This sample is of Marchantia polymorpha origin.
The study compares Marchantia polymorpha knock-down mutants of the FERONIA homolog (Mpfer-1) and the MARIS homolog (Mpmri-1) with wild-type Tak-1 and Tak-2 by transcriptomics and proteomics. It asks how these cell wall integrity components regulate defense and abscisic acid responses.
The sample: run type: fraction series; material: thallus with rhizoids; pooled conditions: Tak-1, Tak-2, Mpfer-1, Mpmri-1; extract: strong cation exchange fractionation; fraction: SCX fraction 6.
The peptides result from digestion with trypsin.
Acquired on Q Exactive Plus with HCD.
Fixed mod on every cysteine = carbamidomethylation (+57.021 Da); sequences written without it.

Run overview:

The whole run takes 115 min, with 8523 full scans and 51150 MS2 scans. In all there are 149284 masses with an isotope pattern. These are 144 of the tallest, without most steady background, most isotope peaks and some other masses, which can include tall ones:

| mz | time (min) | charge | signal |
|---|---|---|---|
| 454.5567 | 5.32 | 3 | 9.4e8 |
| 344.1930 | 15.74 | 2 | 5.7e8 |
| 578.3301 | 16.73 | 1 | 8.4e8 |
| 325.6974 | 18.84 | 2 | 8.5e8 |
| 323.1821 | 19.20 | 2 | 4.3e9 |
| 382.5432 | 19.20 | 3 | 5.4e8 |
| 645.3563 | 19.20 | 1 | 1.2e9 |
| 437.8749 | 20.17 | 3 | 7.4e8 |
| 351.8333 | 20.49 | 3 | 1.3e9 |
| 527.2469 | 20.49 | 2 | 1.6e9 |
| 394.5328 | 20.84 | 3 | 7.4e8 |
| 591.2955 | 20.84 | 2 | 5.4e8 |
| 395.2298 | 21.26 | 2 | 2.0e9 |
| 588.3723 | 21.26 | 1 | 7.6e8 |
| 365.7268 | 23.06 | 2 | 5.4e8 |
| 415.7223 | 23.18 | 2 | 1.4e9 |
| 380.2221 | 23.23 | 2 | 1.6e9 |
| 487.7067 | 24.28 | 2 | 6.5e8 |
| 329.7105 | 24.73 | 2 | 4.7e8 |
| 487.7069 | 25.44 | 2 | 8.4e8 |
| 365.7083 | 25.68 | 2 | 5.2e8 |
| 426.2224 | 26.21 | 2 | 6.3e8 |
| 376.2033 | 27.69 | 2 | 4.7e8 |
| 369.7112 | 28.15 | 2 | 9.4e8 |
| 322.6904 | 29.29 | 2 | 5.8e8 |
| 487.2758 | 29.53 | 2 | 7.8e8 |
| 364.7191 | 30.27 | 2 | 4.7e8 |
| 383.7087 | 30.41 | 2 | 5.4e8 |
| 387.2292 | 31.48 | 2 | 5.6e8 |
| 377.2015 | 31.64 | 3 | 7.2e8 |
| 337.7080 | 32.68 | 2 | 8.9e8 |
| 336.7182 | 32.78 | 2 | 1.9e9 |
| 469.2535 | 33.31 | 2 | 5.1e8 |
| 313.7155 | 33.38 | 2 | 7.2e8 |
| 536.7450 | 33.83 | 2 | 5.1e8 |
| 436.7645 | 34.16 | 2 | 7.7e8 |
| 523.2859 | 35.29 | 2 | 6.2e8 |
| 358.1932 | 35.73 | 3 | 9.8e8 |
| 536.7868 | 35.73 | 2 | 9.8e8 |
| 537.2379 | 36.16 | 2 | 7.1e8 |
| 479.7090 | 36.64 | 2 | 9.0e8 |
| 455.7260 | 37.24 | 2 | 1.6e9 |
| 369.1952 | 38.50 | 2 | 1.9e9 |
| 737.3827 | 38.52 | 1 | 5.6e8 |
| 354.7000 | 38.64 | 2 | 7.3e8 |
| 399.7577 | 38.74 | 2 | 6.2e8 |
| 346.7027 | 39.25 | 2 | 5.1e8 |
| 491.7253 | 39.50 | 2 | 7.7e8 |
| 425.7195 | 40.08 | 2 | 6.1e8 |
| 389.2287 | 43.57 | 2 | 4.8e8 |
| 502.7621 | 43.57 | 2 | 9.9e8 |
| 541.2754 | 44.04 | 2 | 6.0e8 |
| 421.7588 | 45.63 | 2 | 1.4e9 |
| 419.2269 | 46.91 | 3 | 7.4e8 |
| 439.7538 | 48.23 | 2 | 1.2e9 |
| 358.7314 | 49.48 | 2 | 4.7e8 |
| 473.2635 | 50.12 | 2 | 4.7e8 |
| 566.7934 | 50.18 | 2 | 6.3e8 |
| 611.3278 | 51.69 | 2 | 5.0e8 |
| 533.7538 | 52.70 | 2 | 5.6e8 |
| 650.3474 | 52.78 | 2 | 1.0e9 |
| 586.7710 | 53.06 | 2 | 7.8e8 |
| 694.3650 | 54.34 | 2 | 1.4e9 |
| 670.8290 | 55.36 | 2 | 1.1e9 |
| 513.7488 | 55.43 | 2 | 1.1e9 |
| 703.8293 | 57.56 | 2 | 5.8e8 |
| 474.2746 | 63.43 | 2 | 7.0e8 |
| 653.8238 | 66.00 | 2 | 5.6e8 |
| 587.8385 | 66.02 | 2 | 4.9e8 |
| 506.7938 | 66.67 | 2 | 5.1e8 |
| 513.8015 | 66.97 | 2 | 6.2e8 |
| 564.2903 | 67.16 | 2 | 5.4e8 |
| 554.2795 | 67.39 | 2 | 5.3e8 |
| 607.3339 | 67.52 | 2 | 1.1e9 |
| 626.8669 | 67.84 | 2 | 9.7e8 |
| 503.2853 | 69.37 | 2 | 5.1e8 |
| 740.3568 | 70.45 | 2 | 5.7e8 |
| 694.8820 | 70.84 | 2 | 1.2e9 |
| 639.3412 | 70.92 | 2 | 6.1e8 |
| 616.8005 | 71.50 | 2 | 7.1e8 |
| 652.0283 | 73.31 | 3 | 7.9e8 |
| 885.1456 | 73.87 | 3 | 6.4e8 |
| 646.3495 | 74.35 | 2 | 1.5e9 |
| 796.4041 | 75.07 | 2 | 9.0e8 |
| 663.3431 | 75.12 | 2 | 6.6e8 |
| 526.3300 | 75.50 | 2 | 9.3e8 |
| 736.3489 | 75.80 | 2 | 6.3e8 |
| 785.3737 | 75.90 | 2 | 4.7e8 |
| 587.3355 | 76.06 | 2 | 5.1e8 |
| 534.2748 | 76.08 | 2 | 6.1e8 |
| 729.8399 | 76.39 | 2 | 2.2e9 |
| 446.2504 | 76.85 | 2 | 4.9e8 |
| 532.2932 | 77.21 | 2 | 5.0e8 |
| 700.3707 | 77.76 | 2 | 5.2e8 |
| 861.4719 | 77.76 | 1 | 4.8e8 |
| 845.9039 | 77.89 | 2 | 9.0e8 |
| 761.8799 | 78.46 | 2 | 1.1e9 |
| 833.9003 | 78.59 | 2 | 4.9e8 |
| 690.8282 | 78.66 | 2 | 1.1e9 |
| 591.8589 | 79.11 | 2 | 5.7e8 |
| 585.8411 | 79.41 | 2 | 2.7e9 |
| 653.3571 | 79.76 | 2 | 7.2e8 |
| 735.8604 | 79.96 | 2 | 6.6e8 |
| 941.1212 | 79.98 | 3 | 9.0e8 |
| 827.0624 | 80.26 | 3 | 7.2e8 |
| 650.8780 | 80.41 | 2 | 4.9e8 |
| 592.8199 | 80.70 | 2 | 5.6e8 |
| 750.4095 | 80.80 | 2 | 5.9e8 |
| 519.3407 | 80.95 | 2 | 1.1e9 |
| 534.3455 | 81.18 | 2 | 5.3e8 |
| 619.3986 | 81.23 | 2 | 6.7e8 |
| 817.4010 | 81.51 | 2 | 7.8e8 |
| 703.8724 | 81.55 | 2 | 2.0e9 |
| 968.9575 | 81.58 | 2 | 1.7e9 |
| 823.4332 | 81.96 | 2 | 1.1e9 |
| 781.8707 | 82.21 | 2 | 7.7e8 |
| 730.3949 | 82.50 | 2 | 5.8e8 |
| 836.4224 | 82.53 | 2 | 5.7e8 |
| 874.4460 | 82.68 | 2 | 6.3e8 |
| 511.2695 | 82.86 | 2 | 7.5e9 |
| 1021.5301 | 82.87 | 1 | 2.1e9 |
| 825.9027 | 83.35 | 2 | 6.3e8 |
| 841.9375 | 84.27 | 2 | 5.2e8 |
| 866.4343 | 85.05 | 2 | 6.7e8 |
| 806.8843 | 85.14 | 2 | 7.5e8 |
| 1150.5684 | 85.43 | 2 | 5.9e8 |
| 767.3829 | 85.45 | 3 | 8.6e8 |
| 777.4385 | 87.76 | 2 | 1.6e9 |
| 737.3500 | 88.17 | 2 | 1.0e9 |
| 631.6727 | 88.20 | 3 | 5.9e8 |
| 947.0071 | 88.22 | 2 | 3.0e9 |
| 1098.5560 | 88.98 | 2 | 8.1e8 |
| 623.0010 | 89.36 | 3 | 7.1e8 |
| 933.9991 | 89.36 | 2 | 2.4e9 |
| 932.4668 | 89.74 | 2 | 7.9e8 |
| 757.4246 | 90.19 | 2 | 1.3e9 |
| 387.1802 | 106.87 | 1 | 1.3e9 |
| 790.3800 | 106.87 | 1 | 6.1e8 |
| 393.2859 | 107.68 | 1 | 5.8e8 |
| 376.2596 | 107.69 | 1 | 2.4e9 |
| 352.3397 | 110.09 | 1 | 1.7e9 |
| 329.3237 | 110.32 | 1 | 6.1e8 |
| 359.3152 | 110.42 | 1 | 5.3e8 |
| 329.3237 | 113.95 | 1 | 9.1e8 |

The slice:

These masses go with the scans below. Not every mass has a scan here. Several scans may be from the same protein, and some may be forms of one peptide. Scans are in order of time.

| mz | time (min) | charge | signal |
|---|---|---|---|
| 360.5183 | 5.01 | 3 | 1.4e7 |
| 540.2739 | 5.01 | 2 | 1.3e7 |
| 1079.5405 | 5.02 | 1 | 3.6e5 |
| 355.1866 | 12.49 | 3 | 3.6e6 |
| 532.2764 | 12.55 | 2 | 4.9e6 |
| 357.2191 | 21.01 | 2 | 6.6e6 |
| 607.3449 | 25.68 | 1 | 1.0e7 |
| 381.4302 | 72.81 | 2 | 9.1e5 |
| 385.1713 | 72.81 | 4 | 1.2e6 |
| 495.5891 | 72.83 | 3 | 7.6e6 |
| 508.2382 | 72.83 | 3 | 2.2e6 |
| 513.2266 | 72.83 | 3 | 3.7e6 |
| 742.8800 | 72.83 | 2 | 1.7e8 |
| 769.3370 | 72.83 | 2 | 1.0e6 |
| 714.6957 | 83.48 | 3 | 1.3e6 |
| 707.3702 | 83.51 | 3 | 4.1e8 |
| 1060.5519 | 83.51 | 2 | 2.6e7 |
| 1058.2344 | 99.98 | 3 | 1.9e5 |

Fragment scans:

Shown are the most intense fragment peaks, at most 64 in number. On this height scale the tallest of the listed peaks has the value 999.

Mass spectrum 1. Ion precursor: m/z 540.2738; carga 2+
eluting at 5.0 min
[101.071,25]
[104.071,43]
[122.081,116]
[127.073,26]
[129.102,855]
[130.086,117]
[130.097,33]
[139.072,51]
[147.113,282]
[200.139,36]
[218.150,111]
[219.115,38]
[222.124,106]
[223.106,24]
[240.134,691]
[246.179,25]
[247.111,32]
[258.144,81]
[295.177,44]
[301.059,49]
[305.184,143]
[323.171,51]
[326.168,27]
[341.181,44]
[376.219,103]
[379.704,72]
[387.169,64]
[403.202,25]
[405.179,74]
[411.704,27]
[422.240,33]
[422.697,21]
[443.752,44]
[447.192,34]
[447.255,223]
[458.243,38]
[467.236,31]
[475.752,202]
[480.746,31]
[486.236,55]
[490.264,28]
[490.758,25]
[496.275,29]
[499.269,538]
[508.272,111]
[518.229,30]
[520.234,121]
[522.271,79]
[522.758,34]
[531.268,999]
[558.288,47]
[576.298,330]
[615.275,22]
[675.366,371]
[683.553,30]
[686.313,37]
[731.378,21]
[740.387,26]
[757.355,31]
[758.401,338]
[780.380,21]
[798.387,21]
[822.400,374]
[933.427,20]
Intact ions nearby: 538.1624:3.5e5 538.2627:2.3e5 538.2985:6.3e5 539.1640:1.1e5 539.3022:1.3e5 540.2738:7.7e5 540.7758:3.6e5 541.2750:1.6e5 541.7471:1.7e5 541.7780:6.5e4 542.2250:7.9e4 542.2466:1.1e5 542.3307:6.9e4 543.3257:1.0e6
Explained peaks:
- 147.113: y1 +K
- 218.150: y2 +A
- 305.184: y3 +S
- 376.219: y4 +A
- 447.255: y5 +A
- 576.298: y6 +E
- 675.366: y7 +V
- 822.400: y8 +M[Oxidation]
- 411.704: y8^2
- 475.752: y9^2 +K
- 258.144: b2 +EK
- 405.179: b3 +M[Oxidation]
- 933.427: b9
- 129.102: y1-H2O
- 130.086: y1-NH3
- 200.139: y2-H2O
- 558.288: y6-H2O
- 758.401: y8-CH4SO
- 379.704: y8-CH4SO^2
- 443.752: y9-CH4SO^2
- 467.236: y9-NH3^2
- 240.134: b2-H2O
- 341.181: b3-CH4SO
- 387.169: b3-H2O
- 486.236: b4-H2O
- 615.275: b5-H2O
- 686.313: b6-H2O
- 757.355: b7-H2O
- 422.697: b8-H2O^2
- 508.272: precursor-CH4SO^2
- 531.268: precursor-H2O^2
- 219.115: int M[Oxidation]V-CO
- 247.111: int M[Oxidation]V
- 447.192: int M[Oxidation]VEA
Candidates, best first:
- EKM[Oxidation]VEAASAK 99%

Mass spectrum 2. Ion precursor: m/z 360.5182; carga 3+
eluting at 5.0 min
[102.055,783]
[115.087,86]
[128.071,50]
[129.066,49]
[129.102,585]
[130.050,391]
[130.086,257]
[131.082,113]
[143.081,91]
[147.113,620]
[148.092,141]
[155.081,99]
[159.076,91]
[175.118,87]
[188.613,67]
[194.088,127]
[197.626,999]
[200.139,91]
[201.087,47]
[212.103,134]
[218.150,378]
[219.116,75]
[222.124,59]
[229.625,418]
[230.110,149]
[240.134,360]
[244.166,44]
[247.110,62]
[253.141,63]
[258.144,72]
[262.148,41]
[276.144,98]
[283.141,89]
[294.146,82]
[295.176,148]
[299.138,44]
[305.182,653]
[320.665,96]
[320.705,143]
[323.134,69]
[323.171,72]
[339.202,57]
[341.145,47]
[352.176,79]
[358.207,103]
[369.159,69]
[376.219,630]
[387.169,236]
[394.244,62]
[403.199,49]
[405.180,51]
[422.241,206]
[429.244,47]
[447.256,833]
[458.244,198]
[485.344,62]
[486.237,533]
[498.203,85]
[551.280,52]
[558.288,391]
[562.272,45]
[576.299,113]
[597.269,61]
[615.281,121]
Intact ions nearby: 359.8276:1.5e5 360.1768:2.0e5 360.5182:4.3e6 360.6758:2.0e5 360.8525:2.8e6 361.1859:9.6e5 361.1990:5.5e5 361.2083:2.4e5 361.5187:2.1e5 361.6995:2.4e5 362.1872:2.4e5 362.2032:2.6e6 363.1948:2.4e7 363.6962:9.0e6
The same neutral mass as scan 1, in a different charge state and at about the same time. The peaks in common include scan 1's b2, b3, y1, y2, y3, y4, y5 and y6.
Explained peaks:
- 147.113: y1 +K
- 218.150: y2 +A
- 305.182: y3 +S
- 376.219: y4 +A
- 188.613: y4^2
- 447.256: y5 +A
- 576.299: y6 +E
- 258.144: b2 +EK
- 405.180: b3 +M[Oxidation]
- 129.102: y1-H2O
- 130.086: y1-NH3
- 200.139: y2-H2O
- 358.207: y4-H2O
- 429.244: y5-H2O
- 558.288: y6-H2O
- 240.134: b2-H2O
- 387.169: b3-H2O
- 194.088: b3-H2O^2
- 486.237: b4-H2O
- 615.281: b5-H2O
- 102.055: a1
- 115.087: int AA-CO
- 131.082: int AS-CO
- 143.081: int AA
- 159.076: int AS
- 201.087: int EA
- 219.116: int M[Oxidation]V-CO
- 247.110: int M[Oxidation]V
Candidates, best first:
- EKM[Oxidation]VEAASAK 99%

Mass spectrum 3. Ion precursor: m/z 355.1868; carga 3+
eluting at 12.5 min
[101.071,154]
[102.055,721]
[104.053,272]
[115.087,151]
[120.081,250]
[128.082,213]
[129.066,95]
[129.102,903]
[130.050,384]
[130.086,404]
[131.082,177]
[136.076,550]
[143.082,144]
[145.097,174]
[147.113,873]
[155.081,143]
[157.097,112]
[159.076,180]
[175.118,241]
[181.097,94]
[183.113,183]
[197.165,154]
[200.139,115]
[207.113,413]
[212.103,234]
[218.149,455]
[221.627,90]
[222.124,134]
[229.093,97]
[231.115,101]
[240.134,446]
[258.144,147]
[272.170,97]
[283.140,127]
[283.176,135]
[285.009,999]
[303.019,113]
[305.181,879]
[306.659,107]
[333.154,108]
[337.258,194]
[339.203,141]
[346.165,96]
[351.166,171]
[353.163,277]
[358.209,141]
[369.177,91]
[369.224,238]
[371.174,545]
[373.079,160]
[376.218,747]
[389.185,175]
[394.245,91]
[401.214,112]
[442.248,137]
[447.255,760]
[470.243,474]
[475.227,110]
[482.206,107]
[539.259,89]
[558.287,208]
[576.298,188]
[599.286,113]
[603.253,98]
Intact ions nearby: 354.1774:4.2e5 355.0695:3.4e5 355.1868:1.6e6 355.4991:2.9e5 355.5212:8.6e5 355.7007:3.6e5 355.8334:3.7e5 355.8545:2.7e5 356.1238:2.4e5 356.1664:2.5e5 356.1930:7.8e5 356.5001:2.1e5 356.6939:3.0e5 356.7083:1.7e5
Compared with scan 2, the neutral mass is about 15.99 Da lighter. Shared peaks include scan 2's b2, y1, y2, y3, y4, y5 and y6. Moved by the same mass: scan 2's b3 to 389.185.
Explained peaks:
- 147.113: y1 +K
- 218.149: y2 +A
- 305.181: y3 +S
- 376.218: y4 +A
- 447.255: y5 +A
- 576.298: y6 +E
- 258.144: b2 +EK
- 389.185: b3 +M
- 129.102: y1-H2O
- 130.086: y1-NH3
- 200.139: y2-H2O
- 358.209: y4-H2O
- 558.287: y6-H2O
- 240.134: b2-H2O
- 371.174: b3-H2O
- 470.243: b4-H2O
- 599.286: b5-H2O
- 102.055: a1
- 115.087: int AA-CO
- 131.082: int AS-CO
- 143.082: int AA
- 159.076: int AS
- 231.115: int MV
- 104.053: immonium M
Candidates, best first:
- EKMVEAASAK 99%

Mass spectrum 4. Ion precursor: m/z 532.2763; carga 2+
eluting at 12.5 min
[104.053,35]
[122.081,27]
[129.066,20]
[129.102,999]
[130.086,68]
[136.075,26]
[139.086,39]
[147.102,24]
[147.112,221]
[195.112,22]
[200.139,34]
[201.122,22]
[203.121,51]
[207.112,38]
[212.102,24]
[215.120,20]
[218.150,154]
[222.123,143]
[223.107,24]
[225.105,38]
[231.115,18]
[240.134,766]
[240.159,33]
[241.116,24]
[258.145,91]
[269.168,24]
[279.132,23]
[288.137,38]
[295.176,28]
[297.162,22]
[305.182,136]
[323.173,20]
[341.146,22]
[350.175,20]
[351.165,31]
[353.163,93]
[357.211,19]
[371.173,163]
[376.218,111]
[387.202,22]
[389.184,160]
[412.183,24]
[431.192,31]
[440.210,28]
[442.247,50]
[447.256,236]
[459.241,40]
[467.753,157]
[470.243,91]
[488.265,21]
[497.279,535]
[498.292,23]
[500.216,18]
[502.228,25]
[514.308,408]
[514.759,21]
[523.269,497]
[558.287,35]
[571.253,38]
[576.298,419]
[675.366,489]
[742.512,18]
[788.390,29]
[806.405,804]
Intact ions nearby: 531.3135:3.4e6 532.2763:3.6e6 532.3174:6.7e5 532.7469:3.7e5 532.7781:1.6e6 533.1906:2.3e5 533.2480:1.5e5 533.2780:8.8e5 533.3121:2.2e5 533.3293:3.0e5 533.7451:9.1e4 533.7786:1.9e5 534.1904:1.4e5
Same neutral mass as scan 3, in a different charge state and at about the same time. Shared peaks include that scan's b2, b3, y1, y2, y3, y4, y5 and y6.
Explained peaks:
- 147.112: y1 +K
- 218.150: y2 +A
- 305.182: y3 +S
- 376.218: y4 +A
- 447.256: y5 +A
- 576.298: y6 +E
- 675.366: y7 +V
- 806.405: y8 +M
- 467.753: y9^2 +K
- 258.145: b2 +EK
- 389.184: b3 +M
- 129.102: y1-H2O
- 130.086: y1-NH3
- 200.139: y2-H2O
- 201.122: y2-NH3
- 558.287: y6-H2O
- 788.390: y8-H2O
- 459.241: y9-NH3^2
- 240.134: b2-H2O
- 241.116: b2-NH3
- 371.173: b3-H2O
- 470.243: b4-H2O
- 523.269: precursor-H2O^2
- 203.121: int MV-CO
- 231.115: int MV
- 431.192: int MVEA
- 104.053: immonium M
Candidates, best first:
- EKMVEAASAK 99%

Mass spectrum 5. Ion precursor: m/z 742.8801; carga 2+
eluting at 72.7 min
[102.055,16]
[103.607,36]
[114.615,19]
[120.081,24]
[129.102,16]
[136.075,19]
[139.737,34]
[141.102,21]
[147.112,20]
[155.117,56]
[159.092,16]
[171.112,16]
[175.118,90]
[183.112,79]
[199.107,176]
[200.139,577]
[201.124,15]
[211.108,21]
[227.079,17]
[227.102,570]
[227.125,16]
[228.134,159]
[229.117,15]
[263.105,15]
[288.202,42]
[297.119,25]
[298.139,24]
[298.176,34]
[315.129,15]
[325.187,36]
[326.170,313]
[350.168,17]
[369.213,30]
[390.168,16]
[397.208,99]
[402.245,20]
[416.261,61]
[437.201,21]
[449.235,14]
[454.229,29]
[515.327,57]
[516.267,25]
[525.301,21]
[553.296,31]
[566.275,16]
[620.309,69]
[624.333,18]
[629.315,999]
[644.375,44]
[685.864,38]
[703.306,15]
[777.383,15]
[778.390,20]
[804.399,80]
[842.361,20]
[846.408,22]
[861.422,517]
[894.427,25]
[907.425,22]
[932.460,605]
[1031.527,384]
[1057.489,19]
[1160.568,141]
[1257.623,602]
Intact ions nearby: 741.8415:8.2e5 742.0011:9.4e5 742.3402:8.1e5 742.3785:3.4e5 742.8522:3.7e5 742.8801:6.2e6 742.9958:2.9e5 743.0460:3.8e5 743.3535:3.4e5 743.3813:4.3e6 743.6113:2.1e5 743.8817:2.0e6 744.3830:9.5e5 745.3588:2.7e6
Explained peaks:
- 175.118: y1 +R
- 288.202: y2 +L
- 416.261: y3 +Q
- 515.327: y4 +V
- 644.375: y5 +E
- 804.399: y6 +C
- 861.422: y7 +G
- 932.460: y8 +A
- 1031.527: y9 +V
- 516.267: y9^2
- 1160.568: y10 +E
- 1257.623: y11 +P
- 629.315: y11^2
- 228.134: b2 +NL
- 325.187: b3 +P
- 454.229: b4 +E
- 553.296: b5 +V
- 624.333: b6 +A
- 620.309: y11-H2O^2
- 211.108: b2-NH3
- 437.201: b4-NH3
- 200.139: a2
- 525.301: a5
- 171.112: int VA
- 199.107: int PE-CO
- 201.124: int EV-CO
- 227.102: int PE
- 229.117: int EV
- 326.170: int PEV
- 397.208: int PEVA
- 102.055: immonium E
Candidates, best first:
- NLPEVAGCEVQLR 99%

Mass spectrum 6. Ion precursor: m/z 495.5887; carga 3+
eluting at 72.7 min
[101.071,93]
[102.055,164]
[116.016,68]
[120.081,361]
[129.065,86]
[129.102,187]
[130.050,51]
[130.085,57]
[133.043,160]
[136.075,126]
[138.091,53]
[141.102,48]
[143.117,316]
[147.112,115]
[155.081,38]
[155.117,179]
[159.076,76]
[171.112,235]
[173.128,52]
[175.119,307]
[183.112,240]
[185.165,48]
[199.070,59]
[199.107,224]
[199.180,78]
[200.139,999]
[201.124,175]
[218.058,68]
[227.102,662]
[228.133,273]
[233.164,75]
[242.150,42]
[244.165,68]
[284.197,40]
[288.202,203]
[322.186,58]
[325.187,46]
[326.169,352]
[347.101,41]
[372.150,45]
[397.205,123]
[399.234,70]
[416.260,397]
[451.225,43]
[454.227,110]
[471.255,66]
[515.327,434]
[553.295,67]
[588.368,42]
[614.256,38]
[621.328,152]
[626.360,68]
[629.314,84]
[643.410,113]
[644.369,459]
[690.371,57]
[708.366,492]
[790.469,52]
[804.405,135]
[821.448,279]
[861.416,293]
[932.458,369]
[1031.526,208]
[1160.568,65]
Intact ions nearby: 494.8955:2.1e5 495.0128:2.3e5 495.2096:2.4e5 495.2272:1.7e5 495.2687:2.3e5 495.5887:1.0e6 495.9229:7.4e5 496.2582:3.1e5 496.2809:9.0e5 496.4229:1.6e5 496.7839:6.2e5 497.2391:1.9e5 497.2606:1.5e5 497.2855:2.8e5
Same neutral mass as scan 5, at another charge and at about the same time. Recurring here: scan 5's y4, y5, y6, y7, y8, y9, y10 and y11^2.
Explained peaks:
- 175.119: y1 +R
- 288.202: y2 +L
- 416.260: y3 +Q
- 515.327: y4 +V
- 644.369: y5 +E
- 804.405: y6 +C
- 861.416: y7 +G
- 932.458: y8 +A
- 1031.526: y9 +V
- 1160.568: y10 +E
- 629.314: y11^2 +P
- 228.133: b2 +NL
- 325.187: b3 +P
- 454.227: b4 +E
- 553.295: b5 +V
- 399.234: y3-NH3
- 626.360: y5-H2O
- 200.139: a2
- 129.065: int AG
- 143.117: int VA-CO
- 171.112: int VA
- 199.107: int PE-CO
- 218.058: int GC
- 227.102: int PE
- 242.150: int QL
- 326.169: int PEV
- 347.101: int GCE
- 397.205: int PEVA
- 614.256: int PEVAGC
- 101.071: immonium Q
- 102.055: immonium E
- 133.043: immonium C(cam)
Candidates, best first:
- NLPEVAGCEVQLR 99%

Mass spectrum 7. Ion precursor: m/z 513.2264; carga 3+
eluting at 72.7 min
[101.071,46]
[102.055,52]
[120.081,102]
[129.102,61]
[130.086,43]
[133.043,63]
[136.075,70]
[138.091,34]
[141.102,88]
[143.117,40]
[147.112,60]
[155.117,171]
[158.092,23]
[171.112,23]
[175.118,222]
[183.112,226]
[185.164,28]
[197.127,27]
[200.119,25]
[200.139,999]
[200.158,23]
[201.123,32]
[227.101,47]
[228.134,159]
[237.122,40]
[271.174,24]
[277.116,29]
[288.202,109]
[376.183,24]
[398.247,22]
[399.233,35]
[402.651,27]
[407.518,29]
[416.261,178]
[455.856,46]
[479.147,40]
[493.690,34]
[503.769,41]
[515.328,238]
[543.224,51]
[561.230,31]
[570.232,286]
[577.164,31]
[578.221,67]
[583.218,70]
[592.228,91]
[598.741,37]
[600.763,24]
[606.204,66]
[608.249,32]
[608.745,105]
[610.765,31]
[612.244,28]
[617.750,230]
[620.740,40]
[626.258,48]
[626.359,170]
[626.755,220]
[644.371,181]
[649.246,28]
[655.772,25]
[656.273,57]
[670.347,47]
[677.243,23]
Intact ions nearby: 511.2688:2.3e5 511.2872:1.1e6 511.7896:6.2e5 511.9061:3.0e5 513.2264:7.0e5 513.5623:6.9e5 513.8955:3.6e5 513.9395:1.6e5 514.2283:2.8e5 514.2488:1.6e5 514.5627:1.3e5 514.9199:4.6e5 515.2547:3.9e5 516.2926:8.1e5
Against scan 5, this peptide measures about 52.91 Da heavier. The peaks in common include that scan's b2, y1, y2, y3, y4 and y5. Moved by the same mass, divided by the ion's charge: that scan's b5 to 606.204, b6 to 677.243, y11^2 to 655.772.
Explained peaks:
- 175.118: y1 +R
- 288.202: y2 +L
- 416.261: y3 +Q
- 515.328: y4 +V
- 644.371: y5 +E
- 655.772: y11^2
- 228.134: b2 +NL
- 606.204: b5 +PE[Cation:Fe]V
- 677.243: b6 +A
- 158.092: y1-NH3
- 271.174: y2-NH3
- 398.247: y3-H2O
- 399.233: y3-NH3
- 200.119: y3-NH3^2
- 626.359: y5-H2O
- 200.139: a2
- 649.246: a6
- 143.117: int VA-CO
- 171.112: int VA
- 101.071: immonium Q
- 102.055: immonium E
- 133.043: immonium C(cam)
Candidates, best first:
- NLPEVAGCEVQLR with an iron(III) ion in place of three protons (+52.911 Da); the site is not settled 90%

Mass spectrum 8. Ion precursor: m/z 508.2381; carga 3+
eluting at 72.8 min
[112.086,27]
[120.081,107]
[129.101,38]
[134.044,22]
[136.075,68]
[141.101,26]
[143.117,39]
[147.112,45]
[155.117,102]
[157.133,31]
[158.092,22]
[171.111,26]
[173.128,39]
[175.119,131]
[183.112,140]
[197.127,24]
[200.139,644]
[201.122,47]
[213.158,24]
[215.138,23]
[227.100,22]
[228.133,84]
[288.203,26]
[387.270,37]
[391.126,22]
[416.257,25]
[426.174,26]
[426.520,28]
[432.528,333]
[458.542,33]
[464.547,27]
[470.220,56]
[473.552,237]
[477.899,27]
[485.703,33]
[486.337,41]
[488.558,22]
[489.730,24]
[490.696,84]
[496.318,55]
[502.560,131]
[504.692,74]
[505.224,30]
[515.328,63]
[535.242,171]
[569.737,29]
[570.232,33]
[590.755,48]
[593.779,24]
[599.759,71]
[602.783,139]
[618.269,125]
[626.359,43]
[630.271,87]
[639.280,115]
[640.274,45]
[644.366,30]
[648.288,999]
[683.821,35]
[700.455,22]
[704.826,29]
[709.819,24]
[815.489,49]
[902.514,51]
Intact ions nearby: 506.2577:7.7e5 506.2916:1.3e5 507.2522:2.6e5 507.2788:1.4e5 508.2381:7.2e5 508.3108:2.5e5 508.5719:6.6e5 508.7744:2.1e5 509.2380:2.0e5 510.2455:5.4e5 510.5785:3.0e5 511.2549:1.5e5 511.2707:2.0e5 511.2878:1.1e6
Compared with scan 5, this peptide measures about 37.95 Da heavier. The peaks in common include scan 5's b2, y1, y2, y3 and y4. Shifted by that mass, divided by the ion's charge: scan 5's y9^2 to 535.242, y11^2 to 648.288.
Explained peaks:
- 175.119: y1 +R
- 288.203: y2 +L
- 416.257: y3 +Q
- 515.328: y4 +V
- 485.703: y8^2
- 535.242: y9^2 +V
- 599.759: y10^2 +E
- 648.288: y11^2 +P
- 432.528: y11^3
- 704.826: y12^2 +L
- 470.220: y12^3
- 228.133: b2 +NL
- 158.092: y1-NH3
- 590.755: y10-H2O^2
- 639.280: y11-H2O^2
- 200.139: a2
- 502.560: precursor-NH3^3
- 143.117: int VA-CO
- 171.111: int VA
- 227.100: int PE
- 112.086: immonium R-NH3
Candidates, best first:
- NLPEVAGCEVQLR and a calcium ion in place of two protons (+37.947 Da), position not fixed by the fragments 90%

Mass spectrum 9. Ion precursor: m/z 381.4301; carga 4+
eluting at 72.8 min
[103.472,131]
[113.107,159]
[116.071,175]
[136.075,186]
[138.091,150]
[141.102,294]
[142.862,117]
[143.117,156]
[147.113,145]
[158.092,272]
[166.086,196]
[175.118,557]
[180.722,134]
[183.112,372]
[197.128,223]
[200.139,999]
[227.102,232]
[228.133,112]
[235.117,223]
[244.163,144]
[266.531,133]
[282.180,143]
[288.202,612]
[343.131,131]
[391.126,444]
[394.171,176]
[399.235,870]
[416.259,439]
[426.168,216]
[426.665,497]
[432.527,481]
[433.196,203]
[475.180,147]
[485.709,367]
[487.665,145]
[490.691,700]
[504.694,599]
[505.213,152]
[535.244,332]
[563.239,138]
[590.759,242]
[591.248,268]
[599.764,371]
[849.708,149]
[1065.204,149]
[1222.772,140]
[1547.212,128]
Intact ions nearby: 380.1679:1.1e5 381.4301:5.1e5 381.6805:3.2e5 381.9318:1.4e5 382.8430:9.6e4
The same neutral mass as scan 8, at another charge and at about the same time. Recurring here: that scan's b2, y1, y2, y3, y8^2, y9^2 and y10^2.
Explained peaks:
- 175.118: y1 +R
- 288.202: y2 +L
- 416.259: y3 +Q
- 485.709: y8^2
- 535.244: y9^2 +V
- 599.764: y10^2 +E
- 228.133: b2 +NL
- 158.092: y1-NH3
- 399.235: y3-NH3
- 590.759: y10-H2O^2
- 591.248: y10-NH3^2
- 200.139: a2
- 227.102: int PE
Candidates, best first:
- NLPEVAGCEVQLR with a calcium ion in place of two protons (+37.947 Da) (unlocalised) 90%

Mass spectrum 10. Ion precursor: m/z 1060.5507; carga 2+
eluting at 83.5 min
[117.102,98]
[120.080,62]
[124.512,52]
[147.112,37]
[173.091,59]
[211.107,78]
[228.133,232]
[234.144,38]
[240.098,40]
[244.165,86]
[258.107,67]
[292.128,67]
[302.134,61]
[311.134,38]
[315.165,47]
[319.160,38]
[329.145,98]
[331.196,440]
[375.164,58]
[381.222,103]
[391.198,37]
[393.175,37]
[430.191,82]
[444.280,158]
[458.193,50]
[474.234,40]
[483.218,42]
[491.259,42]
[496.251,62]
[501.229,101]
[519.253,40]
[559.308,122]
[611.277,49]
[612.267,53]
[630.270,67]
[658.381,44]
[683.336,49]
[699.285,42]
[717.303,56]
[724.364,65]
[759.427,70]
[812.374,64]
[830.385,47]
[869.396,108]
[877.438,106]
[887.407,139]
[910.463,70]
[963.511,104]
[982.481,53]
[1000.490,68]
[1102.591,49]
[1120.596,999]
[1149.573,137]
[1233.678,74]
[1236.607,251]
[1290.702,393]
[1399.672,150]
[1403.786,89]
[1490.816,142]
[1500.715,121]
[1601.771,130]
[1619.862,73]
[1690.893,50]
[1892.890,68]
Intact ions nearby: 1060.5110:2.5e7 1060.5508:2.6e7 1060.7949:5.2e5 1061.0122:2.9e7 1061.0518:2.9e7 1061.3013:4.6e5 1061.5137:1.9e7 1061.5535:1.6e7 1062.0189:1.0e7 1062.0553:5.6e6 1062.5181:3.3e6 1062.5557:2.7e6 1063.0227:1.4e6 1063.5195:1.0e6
Explained peaks:
- 147.112: y1 +K
- 244.165: y2 +P
- 381.222: y3 +H
- 496.251: y4 +D
- 611.277: y5 +D
- 724.364: y6 +L
- 910.463: y8 +SV
- 1120.596: y10 +PL
- 1233.678: y11 +I
- 1290.702: y12 +G
- 1403.786: y13 +L
- 1490.816: y14 +S
- 1619.862: y15 +E
- 1690.893: y16 +A
- 173.091: b2 +TA
- 302.134: b3 +E
- 430.191: b4 +Q
- 501.229: b5 +A
- 630.270: b6 +E
- 717.303: b7 +S
- 830.385: b8 +L
- 887.407: b9 +G
- 1000.490: b10 +I
- 1102.591: y10-H2O
- 483.218: b5-H2O
- 699.285: b7-H2O
- 812.374: b8-H2O
- 869.396: b9-H2O
- 982.481: b10-H2O
- 240.098: int EQ-H2O
- 258.107: int EQ
- 311.134: int AEQ-H2O
- 329.145: int AEQ
Candidates, best first:
- TAEQAESLGIPLSVLDDHPK 99%
Probably co-isolated: VQSGFTTYSGEGFTVDLPSK [z=2] - b2 228.133, y2 234.144, b3 315.165, y3 331.196, y4 444.280, b5 519.253, y5 559.308, y7 759.427, y9 963.511, y11 1149.573, y12 1236.607, y13 1399.672, y14 1500.715, y15 1601.771, y18 1892.890

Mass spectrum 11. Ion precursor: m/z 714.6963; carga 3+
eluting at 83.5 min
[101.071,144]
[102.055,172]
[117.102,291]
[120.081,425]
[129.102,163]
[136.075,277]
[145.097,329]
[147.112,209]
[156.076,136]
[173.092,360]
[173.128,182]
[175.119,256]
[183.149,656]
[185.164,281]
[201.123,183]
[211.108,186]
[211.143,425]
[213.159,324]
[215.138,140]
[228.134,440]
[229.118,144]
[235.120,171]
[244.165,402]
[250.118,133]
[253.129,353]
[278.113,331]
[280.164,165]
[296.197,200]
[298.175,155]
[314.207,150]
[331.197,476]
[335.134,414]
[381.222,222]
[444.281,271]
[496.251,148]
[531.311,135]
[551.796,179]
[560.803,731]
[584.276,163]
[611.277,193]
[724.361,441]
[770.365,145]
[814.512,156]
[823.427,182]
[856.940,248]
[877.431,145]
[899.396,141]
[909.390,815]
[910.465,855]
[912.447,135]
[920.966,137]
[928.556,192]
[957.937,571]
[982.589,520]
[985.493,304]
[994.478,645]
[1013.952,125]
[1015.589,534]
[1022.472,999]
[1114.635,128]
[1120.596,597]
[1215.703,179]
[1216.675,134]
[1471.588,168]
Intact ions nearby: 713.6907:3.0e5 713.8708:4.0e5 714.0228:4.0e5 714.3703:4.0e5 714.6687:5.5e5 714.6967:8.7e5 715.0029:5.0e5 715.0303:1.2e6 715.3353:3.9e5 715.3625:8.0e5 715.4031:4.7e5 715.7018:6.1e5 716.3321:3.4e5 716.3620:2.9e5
Relative to scan 10, the neutral mass is about 21.98 Da heavier. Shared peaks include scan 10's y1, y2, y3, y4, y5, y6, y8 and y10. Moved by the same mass: that scan's b9 to 909.390, b10 to 1022.472.
Explained peaks:
- 147.112: y1 +K
- 244.165: y2 +P
- 381.222: y3 +H
- 496.251: y4 +D
- 611.277: y5 +D
- 724.361: y6 +L
- 823.427: y7 +V
- 910.465: y8 +S
- 1120.596: y10 +PL
- 560.803: y10^2
- 856.940: y16^2
- 920.966: y17^2 +Q
- 985.493: y18^2 +E
- 173.092: b2 +TA
- 909.390: b9
- 1022.472: b10 +I
- 129.102: y1-H2O
- 551.796: y10-H2O^2
- 145.097: a2
- 994.478: a10
- 280.164: int PLS-H2O
- 298.175: int PLS
- 101.071: immonium Q
- 102.055: immonium E
Candidates, best first:
- TAEQAESLGIPLSVLDDHPK + a sodium ion in place of a proton (+21.982 Da) (site open) 90%

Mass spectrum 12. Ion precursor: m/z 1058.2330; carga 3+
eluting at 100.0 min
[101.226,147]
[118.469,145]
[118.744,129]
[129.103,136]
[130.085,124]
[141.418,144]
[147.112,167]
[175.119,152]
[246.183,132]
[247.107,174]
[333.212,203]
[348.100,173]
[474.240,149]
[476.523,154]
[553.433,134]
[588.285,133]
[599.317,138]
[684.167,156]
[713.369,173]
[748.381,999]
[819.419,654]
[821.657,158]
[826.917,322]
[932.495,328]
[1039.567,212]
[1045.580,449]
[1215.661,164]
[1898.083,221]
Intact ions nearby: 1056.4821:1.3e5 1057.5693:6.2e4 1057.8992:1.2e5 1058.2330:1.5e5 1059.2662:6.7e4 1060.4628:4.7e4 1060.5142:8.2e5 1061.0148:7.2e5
Explained peaks:
- 147.112: y1 +K
- 246.183: y2 +V
- 333.212: y3 +S
- 748.381: y8
- 819.419: y9 +A
- 932.495: y10 +I
- 1045.580: y11 +I
- 713.369: b14^2
- 129.103: y1-H2O
- 130.085: y1-NH3
Candidates, best first:
- AISSLEGVVDHGLFLNMATAVIIAGSDGVSVK picked at isotope +2 90%

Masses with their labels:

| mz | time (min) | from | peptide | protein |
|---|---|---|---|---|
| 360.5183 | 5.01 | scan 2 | EKM[Oxidation]VEAASAK | ribose-5-phosphate isomerase (A0A176VWL8) |
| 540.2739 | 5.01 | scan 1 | EKM[Oxidation]VEAASAK | ribose-5-phosphate isomerase (A0A176VWL8) |
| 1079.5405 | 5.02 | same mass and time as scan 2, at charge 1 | EKM[Oxidation]VEAASAK | ribose-5-phosphate isomerase (A0A176VWL8) |
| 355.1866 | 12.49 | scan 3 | EKMVEAASAK | ribose-5-phosphate isomerase (A0A176VWL8) |
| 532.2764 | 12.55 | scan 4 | EKMVEAASAK | ribose-5-phosphate isomerase (A0A176VWL8) |
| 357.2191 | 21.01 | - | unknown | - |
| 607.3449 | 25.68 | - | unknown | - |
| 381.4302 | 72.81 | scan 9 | NLPEVAGCEVQLR and a calcium ion in place of two protons (+37.947 Da), position not fixed by the fragments | ribose-5-phosphate isomerase (A0A176VWL8) |
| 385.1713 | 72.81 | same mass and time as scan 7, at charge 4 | NLPEVAGCEVQLR + an iron(III) ion in place of three protons (+52.911 Da) (site open) | ribose-5-phosphate isomerase (A0A176VWL8) |
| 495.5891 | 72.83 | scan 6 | NLPEVAGCEVQLR | ribose-5-phosphate isomerase (A0A176VWL8) |
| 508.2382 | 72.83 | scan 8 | NLPEVAGCEVQLR with a calcium ion in place of two protons (+37.947 Da); the site is not settled | ribose-5-phosphate isomerase (A0A176VWL8) |
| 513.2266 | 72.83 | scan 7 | NLPEVAGCEVQLR and an iron(III) ion in place of three protons (+52.911 Da), position not fixed by the fragments | ribose-5-phosphate isomerase (A0A176VWL8) |
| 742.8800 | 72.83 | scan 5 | NLPEVAGCEVQLR | ribose-5-phosphate isomerase (A0A176VWL8) |
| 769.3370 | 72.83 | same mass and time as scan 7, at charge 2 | NLPEVAGCEVQLR plus an iron(III) ion in place of three protons (+52.911 Da), site not determined | ribose-5-phosphate isomerase (A0A176VWL8) |
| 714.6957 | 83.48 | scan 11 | TAEQAESLGIPLSVLDDHPK with a sodium ion in place of a proton (+21.982 Da); the site is not settled | ribose-5-phosphate isomerase (A0A176VWL8) |
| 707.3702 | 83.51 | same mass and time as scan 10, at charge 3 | TAEQAESLGIPLSVLDDHPK | ribose-5-phosphate isomerase (A0A176VWL8) |
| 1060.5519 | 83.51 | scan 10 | TAEQAESLGIPLSVLDDHPK | ribose-5-phosphate isomerase (A0A176VWL8) |
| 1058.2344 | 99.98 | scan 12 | AISSLEGVVDHGLFLNMATAVIIAGSDGVSVK picked at isotope +2 | ribose-5-phosphate isomerase (A0A176VWL8) |

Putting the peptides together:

- Scans 1, 2, 3, 4, 5, 6, 7, 8, 9, 10, 11 and 12: 4 peptides of ribose-5-phosphate isomerase (AXG93_855s1030, A0A176VWL8). These scans cover residues 131-150, 178-187, 226-238 and 271-302 of its 307 residues.